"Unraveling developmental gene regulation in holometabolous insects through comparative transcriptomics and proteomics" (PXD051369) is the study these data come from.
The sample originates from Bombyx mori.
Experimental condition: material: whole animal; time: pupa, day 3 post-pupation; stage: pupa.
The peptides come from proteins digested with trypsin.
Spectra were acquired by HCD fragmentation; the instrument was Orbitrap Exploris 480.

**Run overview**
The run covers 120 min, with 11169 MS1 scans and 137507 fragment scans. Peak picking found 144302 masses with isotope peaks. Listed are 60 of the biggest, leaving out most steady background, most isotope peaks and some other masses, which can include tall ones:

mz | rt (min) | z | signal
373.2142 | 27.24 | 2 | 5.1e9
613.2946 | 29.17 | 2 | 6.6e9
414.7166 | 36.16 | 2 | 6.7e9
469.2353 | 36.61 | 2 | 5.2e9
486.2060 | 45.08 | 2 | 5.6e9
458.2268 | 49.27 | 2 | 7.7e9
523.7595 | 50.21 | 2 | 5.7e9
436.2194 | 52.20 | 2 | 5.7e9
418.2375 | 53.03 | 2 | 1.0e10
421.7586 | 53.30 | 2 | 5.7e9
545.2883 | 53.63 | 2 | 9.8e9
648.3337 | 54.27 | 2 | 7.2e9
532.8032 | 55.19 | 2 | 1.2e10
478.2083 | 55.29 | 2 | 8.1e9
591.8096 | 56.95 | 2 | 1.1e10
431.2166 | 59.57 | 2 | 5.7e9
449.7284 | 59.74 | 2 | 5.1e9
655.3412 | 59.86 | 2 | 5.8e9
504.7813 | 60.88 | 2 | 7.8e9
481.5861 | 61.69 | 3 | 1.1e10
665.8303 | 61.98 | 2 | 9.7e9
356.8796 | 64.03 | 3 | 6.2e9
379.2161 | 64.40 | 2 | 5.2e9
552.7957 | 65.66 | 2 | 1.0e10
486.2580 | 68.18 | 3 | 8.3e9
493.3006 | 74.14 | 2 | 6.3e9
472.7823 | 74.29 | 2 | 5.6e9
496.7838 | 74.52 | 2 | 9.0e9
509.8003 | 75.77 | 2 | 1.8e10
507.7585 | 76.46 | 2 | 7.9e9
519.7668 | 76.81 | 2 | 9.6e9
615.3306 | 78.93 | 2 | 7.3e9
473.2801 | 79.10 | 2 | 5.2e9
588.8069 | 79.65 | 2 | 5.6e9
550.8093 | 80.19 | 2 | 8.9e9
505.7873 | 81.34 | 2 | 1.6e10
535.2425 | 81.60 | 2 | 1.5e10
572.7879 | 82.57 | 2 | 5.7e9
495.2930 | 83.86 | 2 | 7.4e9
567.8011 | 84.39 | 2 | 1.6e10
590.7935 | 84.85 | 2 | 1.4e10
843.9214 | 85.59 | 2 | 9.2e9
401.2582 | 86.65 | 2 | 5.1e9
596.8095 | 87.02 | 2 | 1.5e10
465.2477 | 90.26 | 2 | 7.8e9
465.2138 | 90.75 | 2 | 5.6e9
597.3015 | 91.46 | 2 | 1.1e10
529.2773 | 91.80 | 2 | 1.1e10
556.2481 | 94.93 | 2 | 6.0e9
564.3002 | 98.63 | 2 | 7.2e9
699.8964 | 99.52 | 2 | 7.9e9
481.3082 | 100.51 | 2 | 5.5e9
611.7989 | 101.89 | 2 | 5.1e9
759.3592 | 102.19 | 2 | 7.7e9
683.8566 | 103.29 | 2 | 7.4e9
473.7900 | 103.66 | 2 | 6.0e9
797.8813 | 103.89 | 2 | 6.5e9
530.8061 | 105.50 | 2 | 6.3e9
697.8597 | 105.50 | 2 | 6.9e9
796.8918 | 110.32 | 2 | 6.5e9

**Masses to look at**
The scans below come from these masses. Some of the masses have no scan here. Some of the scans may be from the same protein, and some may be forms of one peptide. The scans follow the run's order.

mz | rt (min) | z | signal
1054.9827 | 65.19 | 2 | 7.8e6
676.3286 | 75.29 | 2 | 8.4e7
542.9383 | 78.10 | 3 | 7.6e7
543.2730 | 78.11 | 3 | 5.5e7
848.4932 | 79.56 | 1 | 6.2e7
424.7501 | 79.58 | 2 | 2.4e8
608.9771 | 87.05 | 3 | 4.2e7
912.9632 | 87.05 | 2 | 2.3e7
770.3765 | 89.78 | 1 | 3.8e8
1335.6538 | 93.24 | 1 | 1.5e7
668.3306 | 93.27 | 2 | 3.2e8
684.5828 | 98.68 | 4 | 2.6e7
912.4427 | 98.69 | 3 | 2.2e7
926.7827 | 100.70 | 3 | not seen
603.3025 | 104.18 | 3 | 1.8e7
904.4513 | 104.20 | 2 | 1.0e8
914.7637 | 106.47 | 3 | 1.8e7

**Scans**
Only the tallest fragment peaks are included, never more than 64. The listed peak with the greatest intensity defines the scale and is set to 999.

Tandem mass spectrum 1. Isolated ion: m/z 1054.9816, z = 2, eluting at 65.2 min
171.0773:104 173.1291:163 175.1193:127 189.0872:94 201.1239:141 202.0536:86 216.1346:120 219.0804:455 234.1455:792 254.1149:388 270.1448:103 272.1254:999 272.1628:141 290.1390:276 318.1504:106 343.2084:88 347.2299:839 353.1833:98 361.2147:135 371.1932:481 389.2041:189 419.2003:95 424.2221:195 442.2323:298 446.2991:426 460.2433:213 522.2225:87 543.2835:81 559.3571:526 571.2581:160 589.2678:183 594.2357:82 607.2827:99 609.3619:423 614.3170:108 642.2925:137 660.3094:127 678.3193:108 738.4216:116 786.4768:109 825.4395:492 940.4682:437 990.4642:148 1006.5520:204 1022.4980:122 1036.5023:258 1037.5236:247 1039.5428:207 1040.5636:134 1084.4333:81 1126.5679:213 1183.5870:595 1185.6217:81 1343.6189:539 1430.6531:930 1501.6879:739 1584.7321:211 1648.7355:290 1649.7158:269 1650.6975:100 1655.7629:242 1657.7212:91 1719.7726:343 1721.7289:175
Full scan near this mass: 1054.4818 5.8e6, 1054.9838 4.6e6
Matched peaks: y2 at 234.1455 | y3 at 347.2299 | y4 at 446.2991 | y5 at 609.3619 | y7 at 825.4395 | y8 at 940.4682 | y9 at 1039.5428 | y10 at 1126.5679 | y11 at 1183.5870 | y12 at 1343.6189 | y13 at 1430.6531 | y14 at 1501.6879 | y15 at 1648.7355 | y16 at 1719.7726 | b2 at 189.0872 | b3 at 290.1390 | b4 at 389.2041 | b5 at 460.2433 | b6 at 607.2827 | b7 at 678.3193 | y2-H2O at 216.1346 | y9-NH3 at 1022.4980 | y15-CH4SO at 1584.7321 | y16-CH4SO at 1655.7629 | b2-H2O at 171.0773 | b3-H2O at 272.1254 | b4-H2O at 371.1932 | b5-H2O at 442.2323 | b6-CH4SO at 543.2835 | b6-H2O at 589.2678 | b7-CH4SO at 614.3170 | b7-H2O at 660.3094 | int TV-CO at 173.1291 | int TV at 201.1239 | int AM(ox) at 219.0804 | int TVA at 272.1628 | int VAM(ox) at 318.1504 | int TVAM(ox) at 419.2003
Top hit: TSTVAM(ox)ASC(cam)GSVDSEYVLSK picked at isotope +1, probability 99%

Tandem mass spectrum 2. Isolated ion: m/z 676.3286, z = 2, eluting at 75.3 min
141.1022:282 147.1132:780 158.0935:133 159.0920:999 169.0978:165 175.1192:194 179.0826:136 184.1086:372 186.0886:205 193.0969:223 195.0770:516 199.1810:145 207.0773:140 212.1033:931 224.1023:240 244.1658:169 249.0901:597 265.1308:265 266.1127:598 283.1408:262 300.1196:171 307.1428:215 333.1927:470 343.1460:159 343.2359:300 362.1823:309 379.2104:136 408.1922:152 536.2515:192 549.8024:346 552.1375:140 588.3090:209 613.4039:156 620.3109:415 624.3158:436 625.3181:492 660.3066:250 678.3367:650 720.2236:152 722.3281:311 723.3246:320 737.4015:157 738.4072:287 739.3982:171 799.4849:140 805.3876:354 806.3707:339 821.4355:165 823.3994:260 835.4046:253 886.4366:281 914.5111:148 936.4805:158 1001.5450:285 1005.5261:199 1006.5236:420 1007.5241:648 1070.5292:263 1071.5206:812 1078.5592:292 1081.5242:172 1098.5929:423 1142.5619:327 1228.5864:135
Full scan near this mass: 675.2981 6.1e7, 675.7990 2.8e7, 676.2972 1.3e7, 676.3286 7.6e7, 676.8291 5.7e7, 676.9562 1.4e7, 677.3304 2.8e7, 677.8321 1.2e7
Matched peaks: y1 at 147.1132 | y2 at 333.1927 | y5 at 624.3158 | y6 at 737.4015 | b2 at 212.1033 | b3 at 283.1408 | b2-NH3 at 195.0770 | b3-H2O at 265.1308 | b3-NH3 at 266.1127 | a2 at 184.1086 | W immonium at 159.0920
Top hit: NPAGQM(ox)IGSFWK, probability 99%

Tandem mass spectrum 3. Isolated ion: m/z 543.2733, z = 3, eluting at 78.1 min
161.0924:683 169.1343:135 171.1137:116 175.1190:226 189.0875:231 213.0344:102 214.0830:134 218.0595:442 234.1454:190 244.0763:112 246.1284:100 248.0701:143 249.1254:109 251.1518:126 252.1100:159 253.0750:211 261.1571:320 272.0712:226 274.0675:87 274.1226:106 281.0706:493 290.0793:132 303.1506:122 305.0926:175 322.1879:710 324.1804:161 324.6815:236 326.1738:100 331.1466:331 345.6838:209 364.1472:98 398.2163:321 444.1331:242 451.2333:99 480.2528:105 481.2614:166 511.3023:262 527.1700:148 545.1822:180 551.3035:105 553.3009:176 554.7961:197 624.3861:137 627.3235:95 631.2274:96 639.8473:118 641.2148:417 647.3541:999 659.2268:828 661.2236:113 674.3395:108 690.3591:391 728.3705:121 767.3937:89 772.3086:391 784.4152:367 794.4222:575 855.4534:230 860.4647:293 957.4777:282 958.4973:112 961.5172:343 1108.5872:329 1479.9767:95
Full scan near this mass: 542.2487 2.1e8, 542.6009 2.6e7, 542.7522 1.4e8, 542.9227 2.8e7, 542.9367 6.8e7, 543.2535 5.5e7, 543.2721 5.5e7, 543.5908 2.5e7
Matched peaks: y2 at 234.1454 | y5 at 553.3009 | y6 at 690.3591 | y6 2+ at 345.6838 | y8 at 860.4647 | y9 at 961.5172 | y9 2+ at 481.2614 | y10 at 1108.5872 | y10 2+ at 554.7961 | y12 2+ at 639.8473 | b2 at 189.0875 | a2 at 161.0924 | int SC(cam)G at 305.0926 | int IHA at 322.1879 | int C(cam)GI at 331.1466
Top hit: TSC(cam)GIFTGIHATFSK picked at isotope +1, probability 99%

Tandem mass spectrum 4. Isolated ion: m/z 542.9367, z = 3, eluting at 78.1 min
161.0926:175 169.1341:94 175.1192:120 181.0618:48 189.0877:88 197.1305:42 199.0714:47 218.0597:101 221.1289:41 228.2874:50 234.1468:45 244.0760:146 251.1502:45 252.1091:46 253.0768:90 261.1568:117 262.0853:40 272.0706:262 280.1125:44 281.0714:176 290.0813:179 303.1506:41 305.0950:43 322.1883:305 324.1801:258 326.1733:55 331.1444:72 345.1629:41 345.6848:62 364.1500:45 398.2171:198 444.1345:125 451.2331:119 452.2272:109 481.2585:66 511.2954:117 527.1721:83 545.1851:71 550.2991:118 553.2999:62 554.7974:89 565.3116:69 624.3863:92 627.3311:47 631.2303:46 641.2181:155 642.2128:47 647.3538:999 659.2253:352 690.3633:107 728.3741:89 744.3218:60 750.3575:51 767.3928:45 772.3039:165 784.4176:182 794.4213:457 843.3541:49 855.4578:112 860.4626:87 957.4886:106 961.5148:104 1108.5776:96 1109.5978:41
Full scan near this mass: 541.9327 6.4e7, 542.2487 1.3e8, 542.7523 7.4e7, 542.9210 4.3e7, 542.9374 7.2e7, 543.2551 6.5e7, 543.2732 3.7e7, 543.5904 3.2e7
Matched peaks: y2 at 234.1468 | y5 at 553.2999 | y6 at 690.3633 | y6 2+ at 345.6848 | y8 at 860.4626 | y9 at 961.5148 | y9 2+ at 481.2585 | y10 at 1108.5776 | y10 2+ at 554.7974 | b2 at 189.0877 | a2 at 161.0926
Top hit: TSC(cam)GIFTGIHATFSK, probability 90%
Likely also present: EC(cam)FPVEFR (2+, m/z 542.25): y1 at 175.1192 | b2 at 290.0813 | y2 at 322.1883 | y3 at 451.2331 | y4 at 550.2991 | y5 at 647.3538 | y6 at 794.4213

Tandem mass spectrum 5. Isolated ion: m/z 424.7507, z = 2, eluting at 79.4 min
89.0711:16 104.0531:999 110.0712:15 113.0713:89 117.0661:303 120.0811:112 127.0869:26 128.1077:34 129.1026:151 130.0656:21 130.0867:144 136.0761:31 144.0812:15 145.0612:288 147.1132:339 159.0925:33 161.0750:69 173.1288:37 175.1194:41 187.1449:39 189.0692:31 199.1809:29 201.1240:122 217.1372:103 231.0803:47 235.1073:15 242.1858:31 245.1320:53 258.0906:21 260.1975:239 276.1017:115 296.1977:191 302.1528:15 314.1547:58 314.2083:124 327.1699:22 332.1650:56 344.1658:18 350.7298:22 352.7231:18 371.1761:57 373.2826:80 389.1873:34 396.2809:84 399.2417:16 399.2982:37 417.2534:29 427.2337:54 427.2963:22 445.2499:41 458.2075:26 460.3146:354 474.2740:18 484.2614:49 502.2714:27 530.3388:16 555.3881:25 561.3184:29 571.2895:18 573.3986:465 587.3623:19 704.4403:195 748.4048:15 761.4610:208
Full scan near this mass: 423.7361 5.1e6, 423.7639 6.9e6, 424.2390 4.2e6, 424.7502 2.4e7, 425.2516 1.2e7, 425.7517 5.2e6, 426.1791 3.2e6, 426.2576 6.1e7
Matched peaks: y1 at 147.1132 | y2 at 260.1975 | y3 at 373.2826 | y4 at 460.3146 | y5 at 573.3986 | y6 at 704.4403 | y6 2+ at 352.7231 | y7 at 761.4610 | b2 at 145.0612 | b3 at 276.1017 | b4 at 389.1873 | y1-H2O at 129.1026 | y1-NH3 at 130.0867 | y2-H2O at 242.1858 | y5-H2O at 555.3881 | b3-H2O at 258.0906 | b4-H2O at 371.1761 | b5-H2O at 458.2075 | b6-H2O at 571.2895 | a2 at 117.0661 | int GM-CO at 161.0750 | int LS-CO at 173.1288 | int GM at 189.0692 | int LS at 201.1240 | int ML-CO at 217.1372 | int ML at 245.1320 | int LSL-H2O at 296.1977 | int GML at 302.1528 | int MLS-H2O at 314.1547 | int LSL at 314.2083 | int MLS at 332.1650 | int LSLI at 427.2963 | int MLSL at 445.2499 | M immonium at 104.0531
Top hit: SGMLSLIK, probability 99%

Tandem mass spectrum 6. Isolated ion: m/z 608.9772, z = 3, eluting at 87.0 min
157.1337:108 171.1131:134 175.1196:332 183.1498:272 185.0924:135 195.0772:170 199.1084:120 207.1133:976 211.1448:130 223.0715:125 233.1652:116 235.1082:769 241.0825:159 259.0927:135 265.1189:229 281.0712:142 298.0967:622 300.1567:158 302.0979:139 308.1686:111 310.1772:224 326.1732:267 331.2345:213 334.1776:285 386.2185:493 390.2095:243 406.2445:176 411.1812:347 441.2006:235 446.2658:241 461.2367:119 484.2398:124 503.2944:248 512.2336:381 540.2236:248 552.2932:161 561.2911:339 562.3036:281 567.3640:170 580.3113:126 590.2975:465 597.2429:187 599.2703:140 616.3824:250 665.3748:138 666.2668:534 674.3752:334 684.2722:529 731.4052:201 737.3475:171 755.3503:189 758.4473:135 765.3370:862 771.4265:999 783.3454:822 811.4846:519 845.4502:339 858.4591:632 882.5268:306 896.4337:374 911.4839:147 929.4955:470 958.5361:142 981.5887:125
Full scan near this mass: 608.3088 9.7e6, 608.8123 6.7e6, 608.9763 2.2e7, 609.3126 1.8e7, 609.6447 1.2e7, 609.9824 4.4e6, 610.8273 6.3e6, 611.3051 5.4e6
Matched peaks: y3 at 331.2345 | y4 at 446.2658 | y5 at 561.2911 | y6 at 674.3752 | y7 at 771.4265 | y7 2+ at 386.2185 | y8 at 858.4591 | y9 at 929.4955 | b2 at 298.0967 | b3 at 411.1812 | b4 at 540.2236 | b5 at 597.2429 | b6 at 684.2722 | b7 at 783.3454 | b8 at 896.4337 | b9 2+ at 484.2398 | y9-H2O at 911.4839 | b6-H2O at 666.2668 | b7-H2O at 765.3370 | a4 at 512.2336 | a7 at 755.3503 | int PL-CO at 183.1498 | int SP at 185.0924 | int PL at 211.1448 | int LEG at 300.1567 | int DDA at 302.0979 | int PLD at 326.1732 | int PLDD at 441.2006
Top hit: C(cam)HLEGSVLASPLDDALK, probability 99%

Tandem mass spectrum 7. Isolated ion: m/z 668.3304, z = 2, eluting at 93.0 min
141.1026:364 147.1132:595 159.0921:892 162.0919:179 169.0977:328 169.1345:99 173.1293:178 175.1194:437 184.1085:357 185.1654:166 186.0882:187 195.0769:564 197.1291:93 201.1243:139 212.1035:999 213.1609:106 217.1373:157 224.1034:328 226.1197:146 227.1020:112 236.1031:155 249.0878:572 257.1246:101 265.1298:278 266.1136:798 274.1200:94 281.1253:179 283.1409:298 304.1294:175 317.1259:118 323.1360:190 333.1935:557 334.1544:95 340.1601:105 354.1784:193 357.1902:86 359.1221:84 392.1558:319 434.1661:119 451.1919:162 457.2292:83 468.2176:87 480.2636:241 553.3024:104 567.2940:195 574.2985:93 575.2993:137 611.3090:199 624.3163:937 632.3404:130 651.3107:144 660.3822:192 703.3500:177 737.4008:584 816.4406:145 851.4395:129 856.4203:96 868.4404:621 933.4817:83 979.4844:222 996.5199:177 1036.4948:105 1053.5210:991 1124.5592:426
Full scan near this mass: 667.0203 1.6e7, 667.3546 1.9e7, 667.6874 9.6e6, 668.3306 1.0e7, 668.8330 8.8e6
Compared with scan 2, this peptide measures about 16.00 Da lighter. The peaks in common include scan 2's b2, b3, y1, y2, y5 and y6.
Matched peaks: y1 at 147.1132 | y2 at 333.1935 | y3 at 480.2636 | y4 at 567.2940 | y5 at 624.3163 | y6 at 737.4008 | y7 at 868.4404 | y9 at 1053.5210 | y10 at 1124.5592 | y11 2+ at 611.3090 | b2 at 212.1035 | b3 at 283.1409 | b4 at 340.1601 | b5 at 468.2176 | y9-NH3 at 1036.4948 | b2-NH3 at 195.0769 | b3-H2O at 265.1298 | b3-NH3 at 266.1136 | b4-NH3 at 323.1360 | b5-NH3 at 451.1919 | a2 at 184.1085 | int PA-CO at 141.1026 | int PA at 169.0977 | int GQ at 186.0882 | int PAG at 226.1197 | int AGQ at 257.1246 | int GQM at 317.1259 | int FW at 334.1544 | int PAGQ at 354.1784 | W immonium at 159.0921
Top hit: NPAGQMIGSFWK, probability 99%

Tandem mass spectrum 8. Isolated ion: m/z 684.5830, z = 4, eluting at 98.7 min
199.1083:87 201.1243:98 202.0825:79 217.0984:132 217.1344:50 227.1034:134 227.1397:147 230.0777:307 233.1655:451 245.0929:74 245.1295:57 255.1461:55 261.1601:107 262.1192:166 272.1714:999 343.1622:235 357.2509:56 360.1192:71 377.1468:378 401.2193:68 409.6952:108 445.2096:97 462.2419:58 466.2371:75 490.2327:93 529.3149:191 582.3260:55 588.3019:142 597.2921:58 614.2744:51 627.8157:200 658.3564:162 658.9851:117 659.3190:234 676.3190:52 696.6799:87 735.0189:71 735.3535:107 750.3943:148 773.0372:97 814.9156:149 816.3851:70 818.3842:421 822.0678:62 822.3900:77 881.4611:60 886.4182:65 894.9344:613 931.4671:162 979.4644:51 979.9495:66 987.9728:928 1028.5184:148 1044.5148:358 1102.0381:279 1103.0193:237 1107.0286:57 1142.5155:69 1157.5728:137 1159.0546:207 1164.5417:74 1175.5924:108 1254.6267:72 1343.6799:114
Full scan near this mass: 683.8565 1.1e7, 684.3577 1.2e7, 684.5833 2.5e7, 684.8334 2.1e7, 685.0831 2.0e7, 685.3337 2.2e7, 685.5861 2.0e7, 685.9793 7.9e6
Matched peaks: y2 at 272.1714 | y3 at 401.2193 | y4 at 529.3149 | y5 at 658.3564 | y6 at 818.3842 | y6 2+ at 409.6952 | y7 at 931.4671 | y7 2+ at 466.2371 | y9 at 1175.5924 | y9 2+ at 588.3019 | y11 at 1343.6799 | y12 2+ at 750.3943 | y13 2+ at 814.9156 | y14 2+ at 894.9344 | y15 2+ at 987.9728 | y15 3+ at 658.9851 | y16 2+ at 1044.5148 | y16 3+ at 696.6799 | y17 2+ at 1102.0381 | y17 3+ at 735.0189 | y18 2+ at 1159.0546 | y18 3+ at 773.0372 | b20 3+ at 822.0678 | y2-NH3 at 255.1461 | y9-H2O at 1157.5728 | y14-NH3 2+ at 886.4182 | y15-NH3 2+ at 979.4644 | int EP-CO at 199.1083 | int ND-CO at 202.0825 | int PF-CO at 217.1344 | int EP at 227.1034 | int ND at 230.0777 | int LF-CO at 233.1655 | int PF at 245.1295 | int LF at 261.1601 | int FN at 262.1192 | int NDL at 343.1622 | int FND at 377.1468 | int LFND at 490.2327 | y15 3+ isotope at 659.3190 | y17 3+ isotope at 735.3535
Top hit: SALFNDLWC(cam)ERPAPFIC(cam)EKEPR, probability 99%

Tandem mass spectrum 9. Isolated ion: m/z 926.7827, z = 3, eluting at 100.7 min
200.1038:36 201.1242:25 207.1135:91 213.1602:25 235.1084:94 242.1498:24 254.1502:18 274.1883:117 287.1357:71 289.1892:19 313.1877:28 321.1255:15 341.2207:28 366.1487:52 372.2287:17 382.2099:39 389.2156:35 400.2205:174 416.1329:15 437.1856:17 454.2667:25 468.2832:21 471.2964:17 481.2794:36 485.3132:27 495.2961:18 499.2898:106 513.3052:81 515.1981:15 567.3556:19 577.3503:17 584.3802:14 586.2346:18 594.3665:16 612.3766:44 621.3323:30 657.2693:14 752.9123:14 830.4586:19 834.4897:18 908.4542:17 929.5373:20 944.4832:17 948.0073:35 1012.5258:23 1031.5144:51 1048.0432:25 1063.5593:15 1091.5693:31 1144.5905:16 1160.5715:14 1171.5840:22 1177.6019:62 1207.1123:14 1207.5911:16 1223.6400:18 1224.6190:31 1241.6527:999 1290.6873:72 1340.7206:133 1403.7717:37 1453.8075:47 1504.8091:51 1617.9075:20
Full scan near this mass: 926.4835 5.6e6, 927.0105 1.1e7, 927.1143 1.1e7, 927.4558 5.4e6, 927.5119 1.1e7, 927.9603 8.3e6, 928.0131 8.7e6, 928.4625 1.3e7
Matched peaks: y5 at 577.3503 | y7 at 834.4897 | y9 at 1063.5593 | y10 at 1177.6019 | y11 at 1290.6873 | y12 at 1403.7717 | y13 at 1504.8091 | y13 2+ at 752.9123 | y14 at 1617.9075 | y17 2+ at 948.0073 | y18 2+ at 1012.5258 | y19 2+ at 1048.0432 | y20 2+ at 1091.5693 | y21 2+ at 1171.5840 | y22 2+ at 1207.1123 | b2 at 235.1084 | b3 at 366.1487 | b4 at 437.1856 | y10-NH3 at 1160.5715 | a2 at 207.1135 | int IIN at 341.2207
Top hit: AYMAC(cam)SAEGGYLTIINNDKEAAFLR, probability 99%
Likely also present: ISAQLVPISNNLVDDVR (2+, m/z 927.01): b2 at 201.1242 | y2 at 274.1883 | y3 at 389.2156 | b4 at 400.2205 | b5 at 513.3052 | b6 at 612.3766 | y8 at 944.4832 | y9 at 1031.5144 | y11 at 1241.6527 | y12 at 1340.7206 | y13 at 1453.8075

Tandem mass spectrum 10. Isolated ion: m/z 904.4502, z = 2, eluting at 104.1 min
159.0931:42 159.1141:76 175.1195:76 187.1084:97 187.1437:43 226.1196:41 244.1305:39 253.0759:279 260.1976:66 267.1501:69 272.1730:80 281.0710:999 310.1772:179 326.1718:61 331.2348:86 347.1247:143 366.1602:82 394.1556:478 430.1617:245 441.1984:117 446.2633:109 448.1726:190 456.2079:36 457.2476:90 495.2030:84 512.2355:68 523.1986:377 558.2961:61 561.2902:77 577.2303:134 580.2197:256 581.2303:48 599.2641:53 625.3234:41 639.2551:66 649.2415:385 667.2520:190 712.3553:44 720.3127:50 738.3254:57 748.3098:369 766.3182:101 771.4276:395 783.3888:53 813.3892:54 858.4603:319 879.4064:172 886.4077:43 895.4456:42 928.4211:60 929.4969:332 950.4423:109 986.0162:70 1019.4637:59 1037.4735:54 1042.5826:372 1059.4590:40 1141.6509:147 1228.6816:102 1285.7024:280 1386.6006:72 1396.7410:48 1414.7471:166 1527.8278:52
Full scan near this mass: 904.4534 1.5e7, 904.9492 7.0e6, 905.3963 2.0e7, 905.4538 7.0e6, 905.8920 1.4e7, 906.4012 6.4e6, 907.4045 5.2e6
Against scan 6, this peptide measures about 17.02 Da lighter. Shared peaks include scan 6's y3, y4, y5, y7, y8 and y9. Moved by the same mass: that scan's b2 to 281.0710, b3 to 394.1556, b4 to 523.1986, b5 to 580.2197, b6 to 667.2520.
Matched peaks: y2 at 260.1976 | y3 at 331.2348 | y4 at 446.2633 | y5 at 561.2902 | y7 at 771.4276 | y8 at 858.4603 | y9 at 929.4969 | y10 at 1042.5826 | y11 at 1141.6509 | y12 at 1228.6816 | y13 at 1285.7024 | y14 at 1414.7471 | y15 at 1527.8278 | b2 at 281.0710 | b3 at 394.1556 | b4 at 523.1986 | b5 at 580.2197 | b6 at 667.2520 | b7 at 766.3182 | b8 at 879.4064 | b9 at 950.4423 | b10 at 1037.4735 | y14-H2O at 1396.7410 | b6-H2O at 649.2415 | b7-H2O at 748.3098 | b10-H2O at 1019.4637 | a2 at 253.0759 | a3 at 366.1602 | a4 at 495.2030 | a6 at 639.2551 | a7 at 738.3254 | precursor-H2O 2+ at 895.4456 | int SV-CO at 159.1141 | int SV at 187.1084 | int GSV-H2O at 226.1196 | int GSV at 244.1305 | int PLD at 326.1718 | int PLDD at 441.1984 | int PLDDA at 512.2355 | int PLDDAL at 625.3234
Top hit: C(pyrocam)HLEGSVLASPLDDALK, probability 75%

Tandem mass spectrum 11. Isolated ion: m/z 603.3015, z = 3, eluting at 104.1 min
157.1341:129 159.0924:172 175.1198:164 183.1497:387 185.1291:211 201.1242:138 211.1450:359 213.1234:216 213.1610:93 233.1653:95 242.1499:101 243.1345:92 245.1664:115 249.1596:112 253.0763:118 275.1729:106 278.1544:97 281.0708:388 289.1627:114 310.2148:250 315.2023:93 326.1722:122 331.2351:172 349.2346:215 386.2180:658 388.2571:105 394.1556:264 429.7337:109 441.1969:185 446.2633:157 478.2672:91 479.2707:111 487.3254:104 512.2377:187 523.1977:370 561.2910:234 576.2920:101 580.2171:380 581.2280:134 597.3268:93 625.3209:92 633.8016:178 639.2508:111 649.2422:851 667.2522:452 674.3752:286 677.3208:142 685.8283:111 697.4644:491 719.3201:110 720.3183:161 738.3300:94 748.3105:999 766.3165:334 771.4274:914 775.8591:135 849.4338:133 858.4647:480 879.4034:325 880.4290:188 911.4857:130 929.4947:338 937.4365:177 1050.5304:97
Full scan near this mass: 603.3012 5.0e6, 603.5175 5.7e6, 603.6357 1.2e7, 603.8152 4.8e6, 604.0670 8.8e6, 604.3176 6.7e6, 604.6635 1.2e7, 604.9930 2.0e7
Relative to scan 6, this peptide measures about 17.03 Da lighter. The peaks in common include that scan's y3, y4, y5, y6, y7, y7 2+, y8 and y9. Moved by the same mass: that scan's b2 to 281.0708, b3 to 394.1556, b4 to 523.1977, b5 to 580.2171, b6 to 667.2522.
Matched peaks: y3 at 331.2351 | y4 at 446.2633 | y5 at 561.2910 | y6 at 674.3752 | y7 at 771.4274 | y7 2+ at 386.2180 | y8 at 858.4647 | y8 2+ at 429.7337 | y9 at 929.4947 | b2 at 281.0708 | b3 at 394.1556 | b4 at 523.1977 | b5 at 580.2171 | b6 at 667.2522 | b7 at 766.3165 | b8 at 879.4034 | y9-H2O at 911.4857 | b6-H2O at 649.2422 | b7-H2O at 748.3105 | a2 at 253.0763 | a7 at 738.3300 | int LA-CO at 157.1341 | int PL-CO at 183.1497 | int LA at 185.1291 | int PL at 211.1450 | int VL at 213.1610 | int LE at 243.1345 | int PLD at 326.1722 | int PLDD at 441.1969 | int PLDDA at 512.2377 | int PLDDAL at 625.3209
Top hit: C(pyrocam)HLEGSVLASPLDDALK, probability 75%

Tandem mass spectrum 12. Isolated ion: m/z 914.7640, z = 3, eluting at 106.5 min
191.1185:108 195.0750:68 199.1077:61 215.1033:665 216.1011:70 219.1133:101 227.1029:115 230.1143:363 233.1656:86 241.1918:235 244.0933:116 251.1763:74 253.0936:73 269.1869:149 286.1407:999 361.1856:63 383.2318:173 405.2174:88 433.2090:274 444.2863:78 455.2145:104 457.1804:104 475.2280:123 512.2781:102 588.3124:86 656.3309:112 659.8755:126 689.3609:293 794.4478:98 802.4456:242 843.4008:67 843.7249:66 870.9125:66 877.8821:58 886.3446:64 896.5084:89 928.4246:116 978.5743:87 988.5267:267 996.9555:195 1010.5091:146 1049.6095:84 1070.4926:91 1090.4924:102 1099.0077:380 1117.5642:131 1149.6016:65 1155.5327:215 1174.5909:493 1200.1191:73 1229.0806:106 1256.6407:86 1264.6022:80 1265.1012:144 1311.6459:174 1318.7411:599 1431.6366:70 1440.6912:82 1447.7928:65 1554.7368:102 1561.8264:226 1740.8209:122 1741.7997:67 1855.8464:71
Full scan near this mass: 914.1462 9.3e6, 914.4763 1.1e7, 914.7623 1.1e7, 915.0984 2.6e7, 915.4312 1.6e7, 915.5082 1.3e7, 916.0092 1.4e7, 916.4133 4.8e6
Matched peaks: y3 at 361.1856 | y4 at 475.2280 | y5 at 588.3124 | y6 at 689.3609 | y7 at 802.4456 | y8 at 988.5267 | y9 at 1117.5642 | y10 at 1174.5909 | y11 at 1311.6459 | y11 2+ at 656.3309 | y12 at 1440.6912 | y13 at 1554.7368 | y14 at 1740.8209 | y14 2+ at 870.9125 | y15 at 1855.8464 | y15 2+ at 928.4246 | y16 2+ at 996.9555 | y17 2+ at 1070.4926 | y18 2+ at 1099.0077 | y19 2+ at 1155.5327 | y20 2+ at 1229.0806 | y21 2+ at 1264.6022 | y21 3+ at 843.4008 | b2 at 215.1033 | b3 at 286.1407 | b4 at 433.2090 | b12 at 1431.6366 | b15 2+ at 877.8821 | y18-NH3 2+ at 1090.4924 | a4 at 405.2174 | int AF-CO at 191.1185 | int NE-CO at 216.1011 | int AF at 219.1133 | int NE at 244.0933 | int HD at 253.0936 | y21 2+ isotope at 1265.1012
Top hit: DVAFIGFHDWNEHGEWLTINGER, probability 99%

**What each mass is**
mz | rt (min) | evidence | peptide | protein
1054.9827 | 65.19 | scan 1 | TSTVAM(ox)ASC(cam)GSVDSEYVLSK picked at isotope +1 | C-type lectin domain-containing protein (A0A8R2AI98)
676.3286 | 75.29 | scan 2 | NPAGQM(ox)IGSFWK | C-type lectin domain-containing protein (A0A8R2AI98)
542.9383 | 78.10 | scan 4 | TSC(cam)GIFTGIHATFSK | C-type lectin domain-containing protein (A0A8R2AI98)
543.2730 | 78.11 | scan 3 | TSC(cam)GIFTGIHATFSK picked at isotope +1 | C-type lectin domain-containing protein (A0A8R2AI98)
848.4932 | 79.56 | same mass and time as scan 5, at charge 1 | SGMLSLIK | C-type lectin domain-containing protein (A0A8R2AI98)
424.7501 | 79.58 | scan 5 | SGMLSLIK | C-type lectin domain-containing protein (A0A8R2AI98)
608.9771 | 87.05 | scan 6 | C(cam)HLEGSVLASPLDDALK | C-type lectin domain-containing protein (A0A8R2AI98)
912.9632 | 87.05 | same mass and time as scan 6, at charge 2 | C(cam)HLEGSVLASPLDDALK | C-type lectin domain-containing protein (A0A8R2AI98)
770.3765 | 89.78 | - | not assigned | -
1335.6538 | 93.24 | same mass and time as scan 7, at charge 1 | NPAGQMIGSFWK | C-type lectin domain-containing protein (A0A8R2AI98)
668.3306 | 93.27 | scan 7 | NPAGQMIGSFWK | C-type lectin domain-containing protein (A0A8R2AI98)
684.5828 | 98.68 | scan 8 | SALFNDLWC(cam)ERPAPFIC(cam)EKEPR | C-type lectin domain-containing protein (A0A8R2AI98)
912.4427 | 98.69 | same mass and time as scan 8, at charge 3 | SALFNDLWC(cam)ERPAPFIC(cam)EKEPR | C-type lectin domain-containing protein (A0A8R2AI98)
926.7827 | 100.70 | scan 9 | AYMAC(cam)SAEGGYLTIINNDKEAAFLR | C-type lectin domain-containing protein (A0A8R2AI98)
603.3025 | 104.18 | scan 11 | C(pyrocam)HLEGSVLASPLDDALK (uncertain) | C-type lectin domain-containing protein (A0A8R2AI98), if the peptide is right
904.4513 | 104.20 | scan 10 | C(pyrocam)HLEGSVLASPLDDALK (uncertain) | C-type lectin domain-containing protein (A0A8R2AI98), if the peptide is right
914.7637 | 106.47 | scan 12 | DVAFIGFHDWNEHGEWLTINGER | C-type lectin domain-containing protein (A0A8R2AI98)

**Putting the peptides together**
- Scans 1, 2, 3, 4, 5, 6, 7, 8, 9 and 12: 8 peptides of C-type lectin domain-containing protein (101736745, A0A8R2AI98). These scans cover residues 52-76, 79-93, 152-171, 189-213, 219-253 and 282-303 of its 312 residues. Scans 10 and 11 may belong here too.